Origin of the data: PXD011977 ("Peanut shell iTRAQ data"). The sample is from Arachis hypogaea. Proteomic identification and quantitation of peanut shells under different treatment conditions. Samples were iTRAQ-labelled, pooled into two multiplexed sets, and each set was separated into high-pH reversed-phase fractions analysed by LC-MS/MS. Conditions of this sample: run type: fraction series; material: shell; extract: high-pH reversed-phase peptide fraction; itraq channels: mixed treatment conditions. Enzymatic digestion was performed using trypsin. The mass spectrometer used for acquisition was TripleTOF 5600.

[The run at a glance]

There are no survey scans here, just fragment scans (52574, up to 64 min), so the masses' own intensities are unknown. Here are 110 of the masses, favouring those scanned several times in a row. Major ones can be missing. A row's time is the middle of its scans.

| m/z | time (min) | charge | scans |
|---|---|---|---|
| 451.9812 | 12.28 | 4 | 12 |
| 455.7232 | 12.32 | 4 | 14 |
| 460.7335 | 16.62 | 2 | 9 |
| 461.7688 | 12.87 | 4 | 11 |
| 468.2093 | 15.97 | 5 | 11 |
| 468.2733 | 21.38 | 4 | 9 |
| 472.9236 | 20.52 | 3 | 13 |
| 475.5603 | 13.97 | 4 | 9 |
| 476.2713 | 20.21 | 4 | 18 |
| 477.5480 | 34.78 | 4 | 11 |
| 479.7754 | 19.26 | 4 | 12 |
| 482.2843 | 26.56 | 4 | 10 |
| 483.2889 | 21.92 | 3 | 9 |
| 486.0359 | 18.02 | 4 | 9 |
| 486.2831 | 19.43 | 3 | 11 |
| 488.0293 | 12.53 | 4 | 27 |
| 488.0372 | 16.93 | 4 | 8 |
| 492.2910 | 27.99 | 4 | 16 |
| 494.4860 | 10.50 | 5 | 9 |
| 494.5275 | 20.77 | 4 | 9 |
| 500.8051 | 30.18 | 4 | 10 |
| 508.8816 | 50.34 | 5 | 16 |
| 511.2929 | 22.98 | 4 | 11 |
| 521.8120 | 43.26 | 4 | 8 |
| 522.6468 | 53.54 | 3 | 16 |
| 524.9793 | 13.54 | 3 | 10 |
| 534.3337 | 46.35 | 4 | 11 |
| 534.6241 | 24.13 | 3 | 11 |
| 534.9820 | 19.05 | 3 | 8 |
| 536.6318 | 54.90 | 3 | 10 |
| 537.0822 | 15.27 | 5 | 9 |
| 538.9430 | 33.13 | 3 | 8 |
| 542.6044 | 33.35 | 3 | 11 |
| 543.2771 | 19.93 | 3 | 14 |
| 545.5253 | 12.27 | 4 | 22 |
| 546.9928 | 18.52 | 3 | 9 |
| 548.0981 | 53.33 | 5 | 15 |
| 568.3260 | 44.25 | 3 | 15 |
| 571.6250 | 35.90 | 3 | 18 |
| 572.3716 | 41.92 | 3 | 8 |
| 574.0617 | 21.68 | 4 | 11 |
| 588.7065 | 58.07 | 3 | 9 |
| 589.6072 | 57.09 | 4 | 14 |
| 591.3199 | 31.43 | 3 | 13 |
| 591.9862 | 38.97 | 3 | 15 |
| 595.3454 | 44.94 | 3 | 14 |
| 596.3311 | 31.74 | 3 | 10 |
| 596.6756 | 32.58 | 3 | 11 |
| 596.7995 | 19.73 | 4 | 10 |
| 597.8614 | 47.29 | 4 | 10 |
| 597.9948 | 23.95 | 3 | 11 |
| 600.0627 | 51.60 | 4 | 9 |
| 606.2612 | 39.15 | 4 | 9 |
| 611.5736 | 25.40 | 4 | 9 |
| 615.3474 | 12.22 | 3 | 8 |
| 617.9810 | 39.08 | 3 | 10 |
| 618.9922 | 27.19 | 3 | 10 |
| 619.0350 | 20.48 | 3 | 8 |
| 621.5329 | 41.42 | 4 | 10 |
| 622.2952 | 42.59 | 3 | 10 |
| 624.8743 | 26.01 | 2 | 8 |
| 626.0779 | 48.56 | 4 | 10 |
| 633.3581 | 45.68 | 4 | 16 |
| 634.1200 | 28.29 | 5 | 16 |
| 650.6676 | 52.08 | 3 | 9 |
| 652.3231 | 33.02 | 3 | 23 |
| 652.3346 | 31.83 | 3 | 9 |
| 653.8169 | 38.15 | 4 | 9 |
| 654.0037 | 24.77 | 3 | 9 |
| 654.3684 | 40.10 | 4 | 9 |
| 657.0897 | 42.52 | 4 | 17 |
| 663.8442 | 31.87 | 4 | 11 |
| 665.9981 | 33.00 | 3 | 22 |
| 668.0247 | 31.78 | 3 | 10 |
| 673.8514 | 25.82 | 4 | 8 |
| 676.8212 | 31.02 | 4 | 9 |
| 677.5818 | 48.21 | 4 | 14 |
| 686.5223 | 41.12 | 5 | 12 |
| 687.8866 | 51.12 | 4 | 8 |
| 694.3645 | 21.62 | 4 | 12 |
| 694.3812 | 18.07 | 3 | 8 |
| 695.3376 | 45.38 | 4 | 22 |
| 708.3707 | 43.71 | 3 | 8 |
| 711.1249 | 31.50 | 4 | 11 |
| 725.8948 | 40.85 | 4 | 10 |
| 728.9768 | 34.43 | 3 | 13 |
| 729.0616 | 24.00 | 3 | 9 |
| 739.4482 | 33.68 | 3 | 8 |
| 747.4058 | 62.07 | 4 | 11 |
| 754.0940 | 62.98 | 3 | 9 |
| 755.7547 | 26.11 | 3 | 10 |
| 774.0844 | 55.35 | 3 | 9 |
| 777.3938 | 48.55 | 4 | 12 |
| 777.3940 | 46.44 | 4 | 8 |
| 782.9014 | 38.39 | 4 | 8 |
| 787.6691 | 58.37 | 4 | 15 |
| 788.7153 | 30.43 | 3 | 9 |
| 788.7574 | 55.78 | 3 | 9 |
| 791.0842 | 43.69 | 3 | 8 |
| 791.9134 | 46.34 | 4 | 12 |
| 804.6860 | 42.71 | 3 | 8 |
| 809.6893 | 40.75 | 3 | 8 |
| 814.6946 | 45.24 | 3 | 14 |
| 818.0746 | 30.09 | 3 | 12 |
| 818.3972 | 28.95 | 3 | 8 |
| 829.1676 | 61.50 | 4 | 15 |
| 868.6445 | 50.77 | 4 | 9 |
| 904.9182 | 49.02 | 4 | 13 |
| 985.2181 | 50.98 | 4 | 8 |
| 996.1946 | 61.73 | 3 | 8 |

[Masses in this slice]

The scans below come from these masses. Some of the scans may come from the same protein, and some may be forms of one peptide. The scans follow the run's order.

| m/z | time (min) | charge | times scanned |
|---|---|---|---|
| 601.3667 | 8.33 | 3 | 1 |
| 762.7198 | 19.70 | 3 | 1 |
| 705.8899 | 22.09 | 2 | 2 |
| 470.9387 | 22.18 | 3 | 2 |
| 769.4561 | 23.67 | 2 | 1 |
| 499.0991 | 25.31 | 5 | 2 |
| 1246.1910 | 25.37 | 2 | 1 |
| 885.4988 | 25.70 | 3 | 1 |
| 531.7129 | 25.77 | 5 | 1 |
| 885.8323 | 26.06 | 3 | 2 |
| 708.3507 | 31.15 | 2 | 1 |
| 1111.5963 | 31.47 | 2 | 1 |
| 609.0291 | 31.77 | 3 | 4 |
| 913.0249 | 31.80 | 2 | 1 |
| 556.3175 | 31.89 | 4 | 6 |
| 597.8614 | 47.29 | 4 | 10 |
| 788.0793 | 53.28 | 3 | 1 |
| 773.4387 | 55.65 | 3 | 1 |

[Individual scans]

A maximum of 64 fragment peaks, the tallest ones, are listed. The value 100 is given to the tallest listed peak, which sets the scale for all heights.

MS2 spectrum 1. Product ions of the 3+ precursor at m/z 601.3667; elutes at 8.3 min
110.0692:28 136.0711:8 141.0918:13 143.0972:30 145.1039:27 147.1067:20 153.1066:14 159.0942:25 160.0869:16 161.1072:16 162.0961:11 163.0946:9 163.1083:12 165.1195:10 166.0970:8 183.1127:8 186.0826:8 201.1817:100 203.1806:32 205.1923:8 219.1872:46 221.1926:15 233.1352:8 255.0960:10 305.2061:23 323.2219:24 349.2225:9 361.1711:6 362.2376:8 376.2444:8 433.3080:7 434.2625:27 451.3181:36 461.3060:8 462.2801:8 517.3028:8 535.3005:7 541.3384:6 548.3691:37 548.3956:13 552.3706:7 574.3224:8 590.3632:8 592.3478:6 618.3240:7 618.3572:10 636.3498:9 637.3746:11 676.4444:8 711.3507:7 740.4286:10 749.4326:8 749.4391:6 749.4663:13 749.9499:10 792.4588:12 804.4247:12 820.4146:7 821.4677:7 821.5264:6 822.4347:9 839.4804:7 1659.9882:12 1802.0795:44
Proposed peptide: [iTRAQ8plex]-ETTWK[iTRAQ8plex]PK[iTRAQ8plex], high, 99%
Protein: Calnexin homolog (Ahy_A03g012339, A0A445DT61)
Ion assignments: y2 548.3691; y1 451.3181; b1 434.2625; immonium W 159.0942; b4-H2O 804.4247; b3 636.3498; b4 822.4347; b2 535.3005; y1-H2O 433.3080

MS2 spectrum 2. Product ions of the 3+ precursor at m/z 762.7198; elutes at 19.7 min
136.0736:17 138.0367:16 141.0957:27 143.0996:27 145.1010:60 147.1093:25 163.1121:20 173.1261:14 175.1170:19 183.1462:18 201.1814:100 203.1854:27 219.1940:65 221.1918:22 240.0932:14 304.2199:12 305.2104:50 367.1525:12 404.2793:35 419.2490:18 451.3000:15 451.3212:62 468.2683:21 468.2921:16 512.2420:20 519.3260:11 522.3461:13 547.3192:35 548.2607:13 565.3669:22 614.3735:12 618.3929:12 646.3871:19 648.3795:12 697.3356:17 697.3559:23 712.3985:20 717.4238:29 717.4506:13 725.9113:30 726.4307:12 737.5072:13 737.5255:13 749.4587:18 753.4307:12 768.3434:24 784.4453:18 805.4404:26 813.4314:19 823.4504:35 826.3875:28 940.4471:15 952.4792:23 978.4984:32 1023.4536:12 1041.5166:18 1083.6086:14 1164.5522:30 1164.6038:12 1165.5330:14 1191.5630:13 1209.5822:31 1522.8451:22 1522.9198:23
Proposed peptide: [iTRAQ8plex]-YNDENTVSFVTM[Oxidation]NK[iTRAQ8plex], high, 99%
Protein: a variant or close relative of Elongation factor 1-gamma (Ahy_B08g089274, A0A444XX41)
Ion assignments: y1 451.3212; b8-H2O 1209.5822; b4 826.3875; b3 697.3559; y2 565.3669; b1 468.2683; y3 712.3985; y4 813.4314; immonium Y 136.0736; b5 940.4471; b6-H2O 1023.4536

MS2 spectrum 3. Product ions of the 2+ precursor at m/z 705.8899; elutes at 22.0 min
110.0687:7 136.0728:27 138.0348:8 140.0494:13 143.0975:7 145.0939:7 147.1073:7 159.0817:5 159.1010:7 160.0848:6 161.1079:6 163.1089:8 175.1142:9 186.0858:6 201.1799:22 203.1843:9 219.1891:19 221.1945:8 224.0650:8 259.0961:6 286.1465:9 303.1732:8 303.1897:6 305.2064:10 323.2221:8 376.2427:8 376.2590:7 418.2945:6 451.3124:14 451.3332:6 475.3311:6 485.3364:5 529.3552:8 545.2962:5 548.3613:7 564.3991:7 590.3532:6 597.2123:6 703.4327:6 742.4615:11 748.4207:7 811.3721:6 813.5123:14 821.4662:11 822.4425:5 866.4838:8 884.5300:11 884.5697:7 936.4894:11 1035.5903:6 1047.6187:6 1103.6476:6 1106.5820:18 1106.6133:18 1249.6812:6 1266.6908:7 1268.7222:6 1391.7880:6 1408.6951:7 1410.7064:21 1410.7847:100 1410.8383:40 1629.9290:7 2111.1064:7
Proposed peptide: [iTRAQ8plex]-AVDLYLEQR, fairly high, 90%
Protein: nicotinate-nucleotide diphosphorylase (carboxylating) (Ahy_A10g046960, A0A445B130)
Ion assignments: p 1410.7847; immonium Y 136.0728; y7 936.4894; y6 821.4662; y2-NH3 286.1465; b5 866.4838; y2 303.1732; b1 376.2427; b3 590.3532; b4 703.4327; y4 545.2962

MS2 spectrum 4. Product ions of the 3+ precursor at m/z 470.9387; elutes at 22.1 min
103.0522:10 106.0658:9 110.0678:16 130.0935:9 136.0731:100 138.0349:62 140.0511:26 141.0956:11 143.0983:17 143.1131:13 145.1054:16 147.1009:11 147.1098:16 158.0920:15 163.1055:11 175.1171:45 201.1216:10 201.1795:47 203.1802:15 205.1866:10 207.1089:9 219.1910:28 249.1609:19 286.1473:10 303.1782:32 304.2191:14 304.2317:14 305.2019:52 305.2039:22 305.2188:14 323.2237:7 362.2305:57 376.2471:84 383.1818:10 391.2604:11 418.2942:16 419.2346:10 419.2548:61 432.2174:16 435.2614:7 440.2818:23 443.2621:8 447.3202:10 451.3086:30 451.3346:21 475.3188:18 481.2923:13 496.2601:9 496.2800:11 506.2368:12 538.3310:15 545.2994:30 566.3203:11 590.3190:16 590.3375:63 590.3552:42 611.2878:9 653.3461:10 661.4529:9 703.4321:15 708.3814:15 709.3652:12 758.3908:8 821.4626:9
The same neutral mass as scan 3, at another charge and at about the same time. The peaks in common include scan 3's b1, b4, y2, y4 and y6.
Proposed peptide: [iTRAQ8plex]-AVDLYLEQR, high, 99%
Protein: nicotinate-nucleotide diphosphorylase (carboxylating) (Ahy_A10g046960, A0A445B130)
Ion assignments: immonium Y 136.0731; b1 376.2471; b3 590.3375; y1 175.1171; y2 303.1782; y4 545.2994; b2 475.3188; y3 432.2174; y1-NH3 158.0920; y5 708.3814; b4 703.4321; a2 447.3202; y2-NH3 286.1473; y6 821.4626

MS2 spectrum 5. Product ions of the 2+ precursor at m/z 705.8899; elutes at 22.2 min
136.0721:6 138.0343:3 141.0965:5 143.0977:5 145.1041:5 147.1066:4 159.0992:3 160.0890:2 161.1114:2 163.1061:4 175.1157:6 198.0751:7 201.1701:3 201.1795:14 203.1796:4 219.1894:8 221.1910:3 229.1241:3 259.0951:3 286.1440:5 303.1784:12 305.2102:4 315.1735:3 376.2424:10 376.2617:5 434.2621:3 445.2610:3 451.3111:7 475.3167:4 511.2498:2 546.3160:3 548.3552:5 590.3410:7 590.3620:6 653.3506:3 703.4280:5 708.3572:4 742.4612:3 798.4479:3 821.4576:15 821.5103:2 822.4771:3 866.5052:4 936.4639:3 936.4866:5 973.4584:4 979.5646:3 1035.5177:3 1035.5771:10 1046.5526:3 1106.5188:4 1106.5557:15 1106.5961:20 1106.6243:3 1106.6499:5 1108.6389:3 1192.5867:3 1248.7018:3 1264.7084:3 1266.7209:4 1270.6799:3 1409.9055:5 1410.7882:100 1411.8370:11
The same precursor as scan 3 and at about the same time. Shared peaks include scan 3's b1, b3, b4, y2, y6 and y7.
Proposed peptide: [iTRAQ8plex]-AVDLYLEQR, high, 99%
Protein: nicotinate-nucleotide diphosphorylase (carboxylating) (Ahy_A10g046960, A0A445B130)
Ion assignments: p 1410.7882; y6 821.4576; y2 303.1784; b1 376.2424; b3 590.3410; y1 175.1157; b4 703.4280; y7 936.4866; cleaved tag 305.2102; b2 475.3167; b5 866.5052; y5 708.3572; b7 1108.6389; b6 979.5646

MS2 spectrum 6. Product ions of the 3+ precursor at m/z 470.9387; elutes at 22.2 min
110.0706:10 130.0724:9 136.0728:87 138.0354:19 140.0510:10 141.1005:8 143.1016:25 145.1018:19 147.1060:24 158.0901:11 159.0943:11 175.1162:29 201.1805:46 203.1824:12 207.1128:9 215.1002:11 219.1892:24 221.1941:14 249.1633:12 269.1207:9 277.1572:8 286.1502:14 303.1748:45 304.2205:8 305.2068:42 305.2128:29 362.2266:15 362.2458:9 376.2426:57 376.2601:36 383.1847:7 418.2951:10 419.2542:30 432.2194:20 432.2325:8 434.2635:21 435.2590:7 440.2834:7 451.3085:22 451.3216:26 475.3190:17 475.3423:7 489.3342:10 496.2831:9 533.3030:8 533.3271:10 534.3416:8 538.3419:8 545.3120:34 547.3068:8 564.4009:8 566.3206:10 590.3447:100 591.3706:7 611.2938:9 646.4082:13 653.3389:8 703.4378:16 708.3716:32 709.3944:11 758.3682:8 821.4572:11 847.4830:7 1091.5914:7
The same precursor as scan 4 and at about the same time. Recurring here: that scan's b3, b4, y1, y2, y3, y4, y5 and y6.
Proposed peptide: [iTRAQ8plex]-AVDLYLEQR, high, 99%
Protein: nicotinate-nucleotide diphosphorylase (carboxylating) (Ahy_A10g046960, A0A445B130)
Ion assignments: b3 590.3447; immonium Y 136.0728; b1 376.2426; y2 303.1748; y4 545.3120; y5 708.3716; y1 175.1162; cleaved tag 305.2128; y3 432.2194; b2 475.3190; b4 703.4378; y2-NH3 286.1502; y6 821.4572; y1-NH3 158.0901

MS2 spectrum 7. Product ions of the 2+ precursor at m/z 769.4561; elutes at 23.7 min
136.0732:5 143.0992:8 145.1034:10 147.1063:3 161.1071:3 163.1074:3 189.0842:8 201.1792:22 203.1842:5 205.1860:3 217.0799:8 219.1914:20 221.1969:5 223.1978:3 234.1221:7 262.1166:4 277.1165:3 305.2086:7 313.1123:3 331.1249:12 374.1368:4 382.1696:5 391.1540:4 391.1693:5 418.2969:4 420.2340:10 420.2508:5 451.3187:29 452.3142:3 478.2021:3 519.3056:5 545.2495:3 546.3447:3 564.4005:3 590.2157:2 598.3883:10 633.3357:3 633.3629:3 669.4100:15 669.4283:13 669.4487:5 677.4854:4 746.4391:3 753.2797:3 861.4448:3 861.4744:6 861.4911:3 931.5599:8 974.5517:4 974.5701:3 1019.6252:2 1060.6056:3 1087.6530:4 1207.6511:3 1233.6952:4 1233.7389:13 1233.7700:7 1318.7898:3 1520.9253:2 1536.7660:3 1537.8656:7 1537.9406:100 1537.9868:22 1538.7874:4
Proposed peptide: [iTRAQ8plex]-DVNLDLIK[iTRAQ8plex], fairly high, 90%
Protein: T-complex protein 1 subunit epsilon (Ahy_B10g101769, A0A444X0C6)
Ion assignments: p 1537.9406; y1 451.3187; b1 420.2340; b5 861.4744; b2 519.3056; b6 974.5517; y3 677.4854; b3 633.3629; b4 746.4391; y2 564.4005; y6 1019.6252

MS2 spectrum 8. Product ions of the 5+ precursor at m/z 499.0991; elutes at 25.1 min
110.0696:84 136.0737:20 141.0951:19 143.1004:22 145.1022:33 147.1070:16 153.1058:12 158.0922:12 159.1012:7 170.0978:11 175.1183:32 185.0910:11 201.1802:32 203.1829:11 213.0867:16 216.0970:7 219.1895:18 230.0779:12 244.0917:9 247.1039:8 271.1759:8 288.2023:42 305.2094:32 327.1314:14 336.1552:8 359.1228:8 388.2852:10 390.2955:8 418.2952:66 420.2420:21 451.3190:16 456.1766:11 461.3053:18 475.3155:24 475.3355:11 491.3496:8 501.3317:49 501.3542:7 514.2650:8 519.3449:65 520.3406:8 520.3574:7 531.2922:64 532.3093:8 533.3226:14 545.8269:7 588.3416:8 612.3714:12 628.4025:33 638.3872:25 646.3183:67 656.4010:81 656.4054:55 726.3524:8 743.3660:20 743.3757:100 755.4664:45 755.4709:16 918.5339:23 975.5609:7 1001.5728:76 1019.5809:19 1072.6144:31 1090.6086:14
Proposed peptide: [iTRAQ8plex]-LTHVYTAILK[iTRAQ8plex]PDNELR, high, 99%
Protein: Calnexin homolog (Ahy_A03g012339, A0A445DT61)
Ion assignments: immonium H 110.0696; b6-H2O 1001.5728; y5 646.3183; b1 418.2952; b2 519.3449; y4 531.2922; b3 656.4054; b2-H2O 501.3317; y2 288.2023; a3 628.4025; y1 175.1183; b7-H2O 1072.6144; b3-H2O 638.3872; b5 918.5339; immonium Y 136.0737; y6 743.3660; b6 1019.5809; b4 755.4709; internal PD 213.0867; b7 1090.6086; internal PDN 327.1314; y1-NH3 158.0922; internal DN 230.0779; internal PD-CO 185.0910; internal NE 244.0917; y4-NH3 514.2650; a1 390.2955; y2-NH3 271.1759; y7++ 588.3416; y6-NH3 726.3524; a2 491.3496; internal YTA 336.1552; internal NE-CO 216.0970

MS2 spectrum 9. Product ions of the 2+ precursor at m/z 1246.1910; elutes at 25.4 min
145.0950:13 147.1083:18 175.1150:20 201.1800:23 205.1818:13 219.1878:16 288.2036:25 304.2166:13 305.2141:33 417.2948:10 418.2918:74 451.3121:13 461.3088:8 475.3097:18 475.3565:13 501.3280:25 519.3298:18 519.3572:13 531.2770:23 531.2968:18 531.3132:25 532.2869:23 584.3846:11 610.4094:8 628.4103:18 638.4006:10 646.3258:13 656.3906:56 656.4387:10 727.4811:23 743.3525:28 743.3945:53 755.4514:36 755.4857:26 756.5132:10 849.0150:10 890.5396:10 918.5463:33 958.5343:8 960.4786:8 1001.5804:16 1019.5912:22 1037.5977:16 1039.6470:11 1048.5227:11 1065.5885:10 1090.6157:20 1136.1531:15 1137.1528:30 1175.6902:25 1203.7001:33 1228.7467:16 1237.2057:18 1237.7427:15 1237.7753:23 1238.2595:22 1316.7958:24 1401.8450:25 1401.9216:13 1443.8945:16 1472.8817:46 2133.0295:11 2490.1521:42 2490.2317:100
The same neutral mass as scan 8, in a different charge state and at about the same time. Shared peaks include scan 8's b3, b4, b5, b6, b7, y2, y4 and y5.
Proposed peptide: [iTRAQ8plex]-LTHVYTAILK[iTRAQ8plex]PDNELR, high, 99%
Protein: Calnexin homolog (Ahy_A03g012339, A0A445DT61)
Ion assignments: b1 418.2918; b3 656.3906; y10 1472.8817; b5 918.5463; cleaved tag 305.2141; b8 1203.7001; b4 755.4857; y2 288.2036; y7 1175.6902; b2-H2O 501.3280; y9 1401.8450; b9 1316.7958; a4 727.4811; b6 1019.5912; b7 1090.6157; a3 628.4103; y4 531.2968; p-H2O++ 1237.2057; y15++ 1037.5977; b6-H2O 1001.5804; p-NH3++ 1237.7427; y5 646.3258; b2 519.3572; b3-H2O 638.4006; a5 890.5396

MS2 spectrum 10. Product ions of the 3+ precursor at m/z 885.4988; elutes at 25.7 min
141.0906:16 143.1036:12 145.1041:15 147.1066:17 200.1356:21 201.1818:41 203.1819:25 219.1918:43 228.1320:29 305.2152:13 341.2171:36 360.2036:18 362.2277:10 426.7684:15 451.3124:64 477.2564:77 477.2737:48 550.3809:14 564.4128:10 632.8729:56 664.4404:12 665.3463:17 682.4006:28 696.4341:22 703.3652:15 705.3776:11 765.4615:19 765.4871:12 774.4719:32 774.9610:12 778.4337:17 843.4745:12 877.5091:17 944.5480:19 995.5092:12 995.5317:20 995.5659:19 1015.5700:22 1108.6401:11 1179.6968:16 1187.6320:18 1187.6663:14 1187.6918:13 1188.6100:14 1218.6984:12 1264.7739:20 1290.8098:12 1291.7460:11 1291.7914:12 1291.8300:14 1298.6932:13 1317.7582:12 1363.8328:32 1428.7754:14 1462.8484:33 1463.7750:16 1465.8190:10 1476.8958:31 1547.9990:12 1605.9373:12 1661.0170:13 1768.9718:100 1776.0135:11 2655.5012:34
Proposed peptide: [iTRAQ8plex]-K[iTRAQ8plex]DSPLDVIAINDTGGVK[iTRAQ8plex], high, 99%
Protein: Glyceraldehyde-3-phosphate dehydrogenase (F8UX79)
Ion assignments: y1 451.3124; b6++ 632.8729; b9++ 774.4719; b8 1476.8958; b7++ 682.4006; b14-H2O++ 1015.5700; b9-H2O++ 765.4615; b2++ 426.7684; y2 550.3809; cleaved tag 305.2152; b10 1661.0170; y4 664.4404; y5 765.4871; y10 1291.7460

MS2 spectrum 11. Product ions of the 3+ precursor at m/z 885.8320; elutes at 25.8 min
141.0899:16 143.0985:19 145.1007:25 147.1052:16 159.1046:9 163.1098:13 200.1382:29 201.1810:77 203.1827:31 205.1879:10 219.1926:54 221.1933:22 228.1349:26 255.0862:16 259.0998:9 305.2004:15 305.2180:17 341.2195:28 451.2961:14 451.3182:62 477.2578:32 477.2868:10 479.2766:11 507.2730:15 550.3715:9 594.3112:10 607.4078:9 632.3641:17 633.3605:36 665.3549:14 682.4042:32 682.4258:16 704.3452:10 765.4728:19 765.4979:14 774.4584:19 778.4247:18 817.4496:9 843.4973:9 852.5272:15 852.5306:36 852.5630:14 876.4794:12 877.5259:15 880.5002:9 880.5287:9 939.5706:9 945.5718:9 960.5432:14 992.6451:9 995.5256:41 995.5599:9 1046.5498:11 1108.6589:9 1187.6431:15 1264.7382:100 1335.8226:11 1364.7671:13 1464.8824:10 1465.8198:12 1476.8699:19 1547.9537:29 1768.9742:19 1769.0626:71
Compared with scan 10, the neutral mass is about 1.00 Da heavier. Shared peaks include that scan's b7++, b8, b9++, y1 and y5.
Proposed peptide: [iTRAQ8plex]-K[iTRAQ8plex]DSPLDVIAIN[Deamidated]DTGGVK[iTRAQ8plex], fairly high, 95%
Protein: Glyceraldehyde-3-phosphate dehydrogenase (F8UX79)
Ion assignments: b6 1264.7382; y1 451.3182; y7 995.5256; b2 852.5306; b7++ 682.4042; b9++ 774.4584; b8 1476.8699; y5 765.4728; y6 880.5002; y3 607.4078; b3 939.5706

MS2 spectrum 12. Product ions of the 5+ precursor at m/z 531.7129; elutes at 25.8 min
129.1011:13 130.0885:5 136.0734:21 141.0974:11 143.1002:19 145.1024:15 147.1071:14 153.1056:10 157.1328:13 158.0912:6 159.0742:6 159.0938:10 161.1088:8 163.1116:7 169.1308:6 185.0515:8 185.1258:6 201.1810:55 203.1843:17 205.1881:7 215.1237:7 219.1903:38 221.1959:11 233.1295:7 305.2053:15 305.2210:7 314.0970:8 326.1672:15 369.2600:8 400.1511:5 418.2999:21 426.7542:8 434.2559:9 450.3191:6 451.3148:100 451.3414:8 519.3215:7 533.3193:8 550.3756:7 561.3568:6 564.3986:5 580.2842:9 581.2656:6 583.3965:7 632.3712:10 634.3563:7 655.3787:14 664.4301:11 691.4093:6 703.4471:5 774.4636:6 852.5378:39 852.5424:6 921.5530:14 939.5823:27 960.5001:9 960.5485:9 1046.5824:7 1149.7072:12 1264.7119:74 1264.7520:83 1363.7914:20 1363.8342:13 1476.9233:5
Same neutral mass as scan 10, in a different charge state and at about the same time. Shared peaks include scan 10's b9++, y1, y2 and y4.
Proposed peptide: [iTRAQ8plex]-K[iTRAQ8plex]DSPLDVIAINDTGGVK[iTRAQ8plex], high, 99%
Protein: Glyceraldehyde-3-phosphate dehydrogenase (F8UX79)
Ion assignments: y1 451.3148; b6 1264.7520; b2 852.5378; b3 939.5823; b7 1363.7914; b3-H2O 921.5530; b5 1149.7072; y4 664.4301; b1++ 369.2600; y2 550.3756; b9++ 774.4636

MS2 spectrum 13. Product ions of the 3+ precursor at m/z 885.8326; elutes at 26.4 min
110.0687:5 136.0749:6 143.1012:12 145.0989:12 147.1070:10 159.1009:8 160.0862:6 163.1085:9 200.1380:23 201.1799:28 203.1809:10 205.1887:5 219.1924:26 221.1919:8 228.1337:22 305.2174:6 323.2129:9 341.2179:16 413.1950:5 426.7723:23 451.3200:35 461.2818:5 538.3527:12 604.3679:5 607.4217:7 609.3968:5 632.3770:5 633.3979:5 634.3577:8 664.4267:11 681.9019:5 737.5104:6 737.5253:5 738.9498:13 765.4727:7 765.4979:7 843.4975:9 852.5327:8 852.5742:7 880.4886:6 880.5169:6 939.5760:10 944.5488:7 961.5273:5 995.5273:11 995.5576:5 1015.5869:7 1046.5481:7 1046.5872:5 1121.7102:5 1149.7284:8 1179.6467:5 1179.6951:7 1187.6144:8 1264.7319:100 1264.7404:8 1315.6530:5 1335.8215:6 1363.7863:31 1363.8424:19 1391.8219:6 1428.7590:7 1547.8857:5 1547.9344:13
The same precursor as scan 11. Shared peaks include scan 11's b2, b3, b6, y1, y5, y6 and y7.
Proposed peptide: [iTRAQ8plex]-K[iTRAQ8plex]DSPLDVIAIN[Deamidated]DTGGVK[iTRAQ8plex], high, 98%
Protein: Glyceraldehyde-3-phosphate dehydrogenase (F8UX79)
Ion assignments: b6 1264.7319; y1 451.3200; b7 1363.7863; b2++ 426.7723; b9 1547.9344; b8++ 738.9498; y7 995.5273; y4 664.4267; b3 939.5760; b5 1149.7284; b2 852.5327; y5 765.4727; y6 880.5169; y11 1391.8219; b1 737.5104; y9 1179.6467; a5 1121.7102; b3-H2O++ 461.2818

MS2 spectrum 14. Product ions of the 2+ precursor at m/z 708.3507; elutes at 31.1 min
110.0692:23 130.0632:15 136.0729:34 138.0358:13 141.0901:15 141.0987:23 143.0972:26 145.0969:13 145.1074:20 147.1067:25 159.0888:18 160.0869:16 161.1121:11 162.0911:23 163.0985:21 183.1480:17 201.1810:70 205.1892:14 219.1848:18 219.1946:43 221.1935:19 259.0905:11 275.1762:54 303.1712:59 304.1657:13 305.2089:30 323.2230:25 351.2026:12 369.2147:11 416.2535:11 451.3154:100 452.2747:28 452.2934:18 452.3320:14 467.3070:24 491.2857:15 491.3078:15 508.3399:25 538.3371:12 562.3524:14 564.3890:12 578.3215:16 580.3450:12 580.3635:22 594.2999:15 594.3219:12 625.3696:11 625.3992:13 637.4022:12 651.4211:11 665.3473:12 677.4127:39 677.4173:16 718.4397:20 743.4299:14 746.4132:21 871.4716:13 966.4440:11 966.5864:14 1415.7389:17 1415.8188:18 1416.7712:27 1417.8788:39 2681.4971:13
Proposed peptide: none found

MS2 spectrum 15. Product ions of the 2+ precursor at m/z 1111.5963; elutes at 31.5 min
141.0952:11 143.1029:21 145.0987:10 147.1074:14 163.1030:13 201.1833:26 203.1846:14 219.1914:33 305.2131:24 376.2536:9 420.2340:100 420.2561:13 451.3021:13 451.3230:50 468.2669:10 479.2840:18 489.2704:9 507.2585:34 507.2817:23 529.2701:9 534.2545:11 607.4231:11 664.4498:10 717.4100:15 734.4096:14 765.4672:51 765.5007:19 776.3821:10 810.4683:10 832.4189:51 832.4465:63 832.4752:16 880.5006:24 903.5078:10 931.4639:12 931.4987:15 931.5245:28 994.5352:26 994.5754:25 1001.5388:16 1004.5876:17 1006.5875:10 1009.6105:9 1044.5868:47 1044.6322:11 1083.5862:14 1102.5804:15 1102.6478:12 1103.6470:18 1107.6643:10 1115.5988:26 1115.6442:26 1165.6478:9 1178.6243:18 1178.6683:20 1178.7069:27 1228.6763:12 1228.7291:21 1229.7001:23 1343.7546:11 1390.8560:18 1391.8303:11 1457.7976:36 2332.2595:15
Compared with scan 10, this peptide measures about 432.30 Da lighter. Recurring here: that scan's y1. Moved by the same mass: scan 10's b8 to 1044.5868 (b7 here), b10 to 1228.7291 (b9 here).
Proposed peptide: [iTRAQ8plex]-DSPLDVIAINDTGGVK[iTRAQ8plex], high, 99%
Protein: Glyceraldehyde-3-phosphate dehydrogenase (F8UX79)
Ion assignments: b1 420.2340; b5 832.4465; y5 765.4672; y1 451.3230; b7 1044.5868; b11 1457.7976; b8 1115.6442; y7 994.5352; y6 880.5006; cleaved tag 305.2131; b2 507.2817; b9 1228.7291; y9 1178.6683; a2 479.2840; b4 717.4100; b6 931.4987; a6 903.5078; b2-H2O 489.2704

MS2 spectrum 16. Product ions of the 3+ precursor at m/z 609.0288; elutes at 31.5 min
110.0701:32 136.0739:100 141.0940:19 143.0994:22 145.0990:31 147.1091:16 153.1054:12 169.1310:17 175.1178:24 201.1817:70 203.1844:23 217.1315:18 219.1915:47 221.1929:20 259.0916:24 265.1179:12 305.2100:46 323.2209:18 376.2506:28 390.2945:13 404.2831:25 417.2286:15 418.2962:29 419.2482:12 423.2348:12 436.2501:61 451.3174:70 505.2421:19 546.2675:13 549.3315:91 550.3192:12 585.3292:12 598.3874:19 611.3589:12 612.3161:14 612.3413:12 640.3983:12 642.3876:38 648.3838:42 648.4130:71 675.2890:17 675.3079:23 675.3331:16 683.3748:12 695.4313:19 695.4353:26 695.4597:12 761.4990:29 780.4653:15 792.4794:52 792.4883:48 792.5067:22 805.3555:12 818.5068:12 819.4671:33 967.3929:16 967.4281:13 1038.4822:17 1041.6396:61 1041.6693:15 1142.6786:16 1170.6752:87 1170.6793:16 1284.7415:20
Proposed peptide: [iTRAQ8plex]-MLVIGSQPPFK[iTRAQ8plex], high, 99%
Protein: Elongation factor 1-gamma (Ahy_B08g089274, A0A444XX41)
Ion assignments: b2 549.3315; b3 648.4130; y1 451.3174; b1 436.2501; y4 792.4883; cleaved tag 305.2100; b4 761.4990; y3 695.4353; y10++ 695.4313; y2 598.3874; b5 818.5068

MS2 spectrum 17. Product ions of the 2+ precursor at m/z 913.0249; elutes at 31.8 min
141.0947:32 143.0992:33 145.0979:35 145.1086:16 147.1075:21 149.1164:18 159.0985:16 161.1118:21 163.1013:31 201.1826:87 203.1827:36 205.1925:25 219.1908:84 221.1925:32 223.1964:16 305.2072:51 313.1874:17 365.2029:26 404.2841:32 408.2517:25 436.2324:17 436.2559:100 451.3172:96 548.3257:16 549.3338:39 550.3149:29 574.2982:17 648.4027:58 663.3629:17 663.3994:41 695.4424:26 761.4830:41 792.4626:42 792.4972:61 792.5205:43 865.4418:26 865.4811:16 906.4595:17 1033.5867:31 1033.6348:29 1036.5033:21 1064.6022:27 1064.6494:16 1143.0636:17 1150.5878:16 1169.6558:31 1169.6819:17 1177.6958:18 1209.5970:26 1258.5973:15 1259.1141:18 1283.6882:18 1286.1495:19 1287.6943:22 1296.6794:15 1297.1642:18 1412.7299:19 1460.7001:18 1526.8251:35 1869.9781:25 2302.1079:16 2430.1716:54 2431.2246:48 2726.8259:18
The same neutral mass as scan 16, at another charge and at about the same time. The peaks in common include scan 16's b1, b2, b3, b4, y1, y3 and y4.
Proposed peptide: [iTRAQ8plex]-MLVIGSQPPFK[iTRAQ8plex], high, 99%
Protein: Elongation factor 1-gamma (Ahy_B08g089274, A0A444XX41)
Ion assignments: b1 436.2559; y1 451.3172; y4 792.4972; b3 648.4027; b4 761.4830; b2 549.3338; b7 1033.5867; y7 1064.6022; y3 695.4424; a1 408.2517; y8 1177.6958
Probably co-isolated: [iTRAQ8plex]-MNLSDEVDLEDYVSRPDK[iTRAQ8plex], 3+, precursor 911.78. Ions: y3 663.3994; b5 865.4418; y8 1283.6882; y9 1412.7299

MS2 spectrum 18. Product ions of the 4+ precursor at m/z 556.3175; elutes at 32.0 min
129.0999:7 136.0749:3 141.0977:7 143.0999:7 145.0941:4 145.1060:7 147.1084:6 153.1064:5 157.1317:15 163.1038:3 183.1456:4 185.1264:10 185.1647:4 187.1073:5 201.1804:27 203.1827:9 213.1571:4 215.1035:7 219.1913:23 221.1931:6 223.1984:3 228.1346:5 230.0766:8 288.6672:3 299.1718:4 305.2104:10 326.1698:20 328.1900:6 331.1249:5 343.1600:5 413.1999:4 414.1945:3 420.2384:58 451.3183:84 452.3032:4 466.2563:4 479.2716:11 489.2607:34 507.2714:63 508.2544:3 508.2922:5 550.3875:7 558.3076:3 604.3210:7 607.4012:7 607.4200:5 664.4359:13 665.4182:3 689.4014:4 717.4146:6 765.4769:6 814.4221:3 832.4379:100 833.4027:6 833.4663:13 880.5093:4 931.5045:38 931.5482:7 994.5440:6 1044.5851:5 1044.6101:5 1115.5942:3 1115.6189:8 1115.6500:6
Same neutral mass as scan 15, at another charge. The peaks in common include scan 15's b5, b6, b7, b8, y1, y5, y6 and y7.
Proposed peptide: [iTRAQ8plex]-DSPLDVIAINDTGGVK[iTRAQ8plex], high, 99%
Protein: Glyceraldehyde-3-phosphate dehydrogenase (F8UX79)
Ion assignments: b5 832.4379; y1 451.3183; b2 507.2714; b1 420.2384; b6 931.5045; b2-H2O 489.2607; internal PLD 326.1698; internal IA-CO 157.1317; y4 664.4359; a2 479.2716; internal IA 185.1264; cleaved tag 305.2104; b8 1115.6189; internal ND 230.0766; internal DV 215.1035; y3 607.4012; y2 550.3875; b3 604.3210; y5 765.4769; b4 717.4146; y7 994.5440; internal DV-CO 187.1073; internal IN 228.1346; internal IND 343.1600; internal NDT 331.1249; b7 1044.5851; y6 880.5093; internal SPLD 413.1999; internal AIN 299.1718; b5-H2O 814.4221

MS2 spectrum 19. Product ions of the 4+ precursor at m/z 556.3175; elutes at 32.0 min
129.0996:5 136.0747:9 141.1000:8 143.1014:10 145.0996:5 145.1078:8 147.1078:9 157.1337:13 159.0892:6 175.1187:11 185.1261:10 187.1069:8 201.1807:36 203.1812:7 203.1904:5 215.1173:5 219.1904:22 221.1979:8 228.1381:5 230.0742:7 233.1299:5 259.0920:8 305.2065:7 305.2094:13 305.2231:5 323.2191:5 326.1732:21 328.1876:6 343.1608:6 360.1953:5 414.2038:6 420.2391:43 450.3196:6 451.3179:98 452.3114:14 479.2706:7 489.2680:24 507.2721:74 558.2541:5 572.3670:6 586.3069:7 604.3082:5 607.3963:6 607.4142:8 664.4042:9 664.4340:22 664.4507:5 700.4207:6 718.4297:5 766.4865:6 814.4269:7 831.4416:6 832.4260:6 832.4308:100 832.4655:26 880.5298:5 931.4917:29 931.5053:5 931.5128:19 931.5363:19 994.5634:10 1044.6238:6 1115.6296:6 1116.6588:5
The same precursor as scan 18 and at about the same time. Shared peaks include scan 18's b2, b5, b6, b8, y1, y3, y4 and y7.
Proposed peptide: [iTRAQ8plex]-DSPLDVIAINDTGGVK[iTRAQ8plex], high, 99%
Protein: Glyceraldehyde-3-phosphate dehydrogenase (F8UX79)
Ion assignments: b5 832.4308; y1 451.3179; b2 507.2721; b1 420.2391; b2-H2O 489.2680; y4 664.4340; internal PLD 326.1732; y7 994.5634; y3 607.4142; b3-H2O 586.3069; a2 479.2706; b5-H2O 814.4269; b8 1115.6296; internal IND 343.1608; internal LDV 328.1876; b6 931.5053

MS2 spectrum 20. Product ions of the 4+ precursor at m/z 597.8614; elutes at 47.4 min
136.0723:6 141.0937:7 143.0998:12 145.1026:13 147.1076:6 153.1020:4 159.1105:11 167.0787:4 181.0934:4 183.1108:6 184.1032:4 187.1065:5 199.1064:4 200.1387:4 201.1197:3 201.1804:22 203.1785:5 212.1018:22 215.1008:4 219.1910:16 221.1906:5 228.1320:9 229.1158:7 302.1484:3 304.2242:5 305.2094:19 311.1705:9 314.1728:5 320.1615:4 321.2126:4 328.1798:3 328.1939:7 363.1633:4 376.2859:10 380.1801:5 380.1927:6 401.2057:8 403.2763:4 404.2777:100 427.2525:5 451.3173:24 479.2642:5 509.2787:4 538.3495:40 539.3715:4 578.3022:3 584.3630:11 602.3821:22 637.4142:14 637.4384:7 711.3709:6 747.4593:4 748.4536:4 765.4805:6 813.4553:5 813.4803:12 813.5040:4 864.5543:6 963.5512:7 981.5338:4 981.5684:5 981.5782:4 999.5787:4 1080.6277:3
Proposed peptide: [iTRAQ8plex]-VPTPNVSVVDLVVQVSK[iTRAQ8plex], high, 99%
Protein: Glyceraldehyde-3-phosphate dehydrogenase (F8UX79)
Ion assignments: b1 404.2777; y2 538.3495; y1 451.3173; b3 602.3821; internal PN 212.1018; y3 637.4142; b5 813.4803; b3-H2O 584.3630; a1 376.2859; internal PNV 311.1705; internal SVVD 401.2057; y5 864.5543; y4 765.4805; internal VS 187.1065; internal VVD 314.1728; b7-H2O 981.5684; internal VVDL 427.2525; internal VD 215.1008; y4-NH3 748.4536; internal PT 199.1064; y4-H2O 747.4593; b7 999.5787; b8-H2O 1080.6277

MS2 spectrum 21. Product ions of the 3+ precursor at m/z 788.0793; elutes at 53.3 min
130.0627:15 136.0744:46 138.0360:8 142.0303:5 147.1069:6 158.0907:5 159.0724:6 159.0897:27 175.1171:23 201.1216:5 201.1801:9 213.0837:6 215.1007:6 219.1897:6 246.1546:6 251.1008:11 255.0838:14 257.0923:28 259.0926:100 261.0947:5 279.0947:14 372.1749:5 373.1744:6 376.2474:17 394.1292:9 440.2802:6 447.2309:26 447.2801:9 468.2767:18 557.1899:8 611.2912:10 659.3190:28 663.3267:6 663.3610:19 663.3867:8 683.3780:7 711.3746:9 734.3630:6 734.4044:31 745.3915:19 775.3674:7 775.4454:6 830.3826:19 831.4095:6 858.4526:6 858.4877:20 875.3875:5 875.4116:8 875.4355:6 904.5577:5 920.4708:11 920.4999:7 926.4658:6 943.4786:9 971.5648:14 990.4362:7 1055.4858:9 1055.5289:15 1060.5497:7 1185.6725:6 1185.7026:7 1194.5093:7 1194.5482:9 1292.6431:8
Proposed peptide: [iTRAQ8plex]-AATDAWGTVDVLINNAGITR, high, 99%
Protein: 3-oxoacyl-[acyl-carrier-protein] reductase (Ahy_A10g050549, A0A445B9N4)
Ion assignments: b5 734.4044; immonium W 159.0897; y1 175.1171; y8 858.4877; y7 745.3915; b4 663.3610; b1 376.2474; y9 971.5648; b6 920.4708; b2 447.2801; b10 1292.6431; b8-H2O 1060.5497; y11 1185.6725; internal GTVD 373.1744; y1-NH3 158.0907
Probably co-isolated: [iTRAQ8plex]-YGWTGGEIGFDTYFSMAR, 3+, precursor 788.03. Ions: y2 246.1546; b3 711.3746; y7 875.4116; b6 926.4658; y8 990.4362

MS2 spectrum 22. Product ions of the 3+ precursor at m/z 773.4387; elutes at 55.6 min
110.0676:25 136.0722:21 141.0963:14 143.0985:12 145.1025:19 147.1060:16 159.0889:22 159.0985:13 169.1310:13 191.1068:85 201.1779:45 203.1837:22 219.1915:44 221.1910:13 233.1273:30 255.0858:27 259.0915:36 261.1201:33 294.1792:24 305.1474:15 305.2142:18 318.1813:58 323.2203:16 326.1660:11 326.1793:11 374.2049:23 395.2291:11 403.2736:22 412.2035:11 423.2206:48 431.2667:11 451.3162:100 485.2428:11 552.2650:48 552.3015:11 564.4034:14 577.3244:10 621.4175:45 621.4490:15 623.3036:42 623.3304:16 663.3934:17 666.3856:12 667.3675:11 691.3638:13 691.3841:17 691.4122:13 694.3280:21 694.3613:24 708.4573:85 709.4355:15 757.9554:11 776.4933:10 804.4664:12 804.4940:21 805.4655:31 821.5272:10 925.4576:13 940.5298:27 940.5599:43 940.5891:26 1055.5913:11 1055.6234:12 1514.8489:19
Proposed peptide: LGFLPYLPPVEEAAISGLK[iTRAQ8plex], high, 99%
Protein: Elongation factor 1-gamma (Ahy_B08g089274, A0A444XX41)
Ion assignments: y1 451.3162; y4 708.4573; b3 318.1813; internal PPVE 423.2206; internal PPVEE 552.2650; y3 621.4175; internal PPVEEA 623.3036; y13-H2O++ 805.4655; internal PPV 294.1792; internal LPY 374.2049; a4 403.2736; y12 1514.8489; cleaved tag 305.2142; b6 691.3841; y2 564.4034; b7 804.4664; b4 431.2667; y5 821.5272

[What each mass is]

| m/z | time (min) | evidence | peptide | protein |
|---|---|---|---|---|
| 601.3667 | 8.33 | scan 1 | [iTRAQ8plex]-ETTWK[iTRAQ8plex]PK[iTRAQ8plex] | Calnexin homolog (A0A445DT61) |
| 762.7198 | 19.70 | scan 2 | [iTRAQ8plex]-YNDENTVSFVTM[Oxidation]NK[iTRAQ8plex] | a variant or close relative of Elongation factor 1-gamma (A0A444XX41) |
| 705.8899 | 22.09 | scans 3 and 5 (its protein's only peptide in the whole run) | [iTRAQ8plex]-AVDLYLEQR | nicotinate-nucleotide diphosphorylase (carboxylating) (A0A445B130) (rests on one peptide) |
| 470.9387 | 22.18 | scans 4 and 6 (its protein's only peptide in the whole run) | [iTRAQ8plex]-AVDLYLEQR | nicotinate-nucleotide diphosphorylase (carboxylating) (A0A445B130) (rests on one peptide) |
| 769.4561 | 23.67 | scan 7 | [iTRAQ8plex]-DVNLDLIK[iTRAQ8plex] | T-complex protein 1 subunit epsilon (A0A444X0C6) |
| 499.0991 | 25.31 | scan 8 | [iTRAQ8plex]-LTHVYTAILK[iTRAQ8plex]PDNELR | Calnexin homolog (A0A445DT61) |
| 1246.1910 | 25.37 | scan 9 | [iTRAQ8plex]-LTHVYTAILK[iTRAQ8plex]PDNELR | Calnexin homolog (A0A445DT61) |
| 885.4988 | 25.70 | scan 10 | [iTRAQ8plex]-K[iTRAQ8plex]DSPLDVIAINDTGGVK[iTRAQ8plex] | Glyceraldehyde-3-phosphate dehydrogenase (F8UX79) |
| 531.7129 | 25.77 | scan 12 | [iTRAQ8plex]-K[iTRAQ8plex]DSPLDVIAINDTGGVK[iTRAQ8plex] | Glyceraldehyde-3-phosphate dehydrogenase (F8UX79) |
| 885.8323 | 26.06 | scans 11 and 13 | [iTRAQ8plex]-K[iTRAQ8plex]DSPLDVIAIN[Deamidated]DTGGVK[iTRAQ8plex] | Glyceraldehyde-3-phosphate dehydrogenase (F8UX79) |
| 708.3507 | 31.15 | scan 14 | unlabelled | - |
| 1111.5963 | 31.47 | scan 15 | [iTRAQ8plex]-DSPLDVIAINDTGGVK[iTRAQ8plex] | Glyceraldehyde-3-phosphate dehydrogenase (F8UX79) |
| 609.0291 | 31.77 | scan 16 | [iTRAQ8plex]-MLVIGSQPPFK[iTRAQ8plex] | Elongation factor 1-gamma (A0A444XX41) |
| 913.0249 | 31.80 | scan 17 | [iTRAQ8plex]-MLVIGSQPPFK[iTRAQ8plex] | Elongation factor 1-gamma (A0A444XX41) |
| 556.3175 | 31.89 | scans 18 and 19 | [iTRAQ8plex]-DSPLDVIAINDTGGVK[iTRAQ8plex] | Glyceraldehyde-3-phosphate dehydrogenase (F8UX79) |
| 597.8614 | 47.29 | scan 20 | [iTRAQ8plex]-VPTPNVSVVDLVVQVSK[iTRAQ8plex] | Glyceraldehyde-3-phosphate dehydrogenase (F8UX79) |
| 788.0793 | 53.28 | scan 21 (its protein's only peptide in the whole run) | [iTRAQ8plex]-AATDAWGTVDVLINNAGITR | 3-oxoacyl-[acyl-carrier-protein] reductase (A0A445B9N4) (rests on one peptide) |
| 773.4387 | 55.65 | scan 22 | LGFLPYLPPVEEAAISGLK[iTRAQ8plex] | Elongation factor 1-gamma (A0A444XX41) |

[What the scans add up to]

- Scans 1, 8 and 9: 2 peptides of Calnexin homolog (Ahy_A03g012339, A0A445DT61). These scans cover residues 185-200 and 404-410 of its 542 residues.
- Scans 2, 16, 17 and 22: 3 peptides of Elongation factor 1-gamma (Ahy_B08g089274, A0A444XX41) or of its close relatives.
- Scans 10, 11, 12, 13, 15, 18, 19 and 20: 3 peptides of Glyceraldehyde-3-phosphate dehydrogenase (F8UX79). These scans cover residues 93-109 and 304-320 of its 405 residues.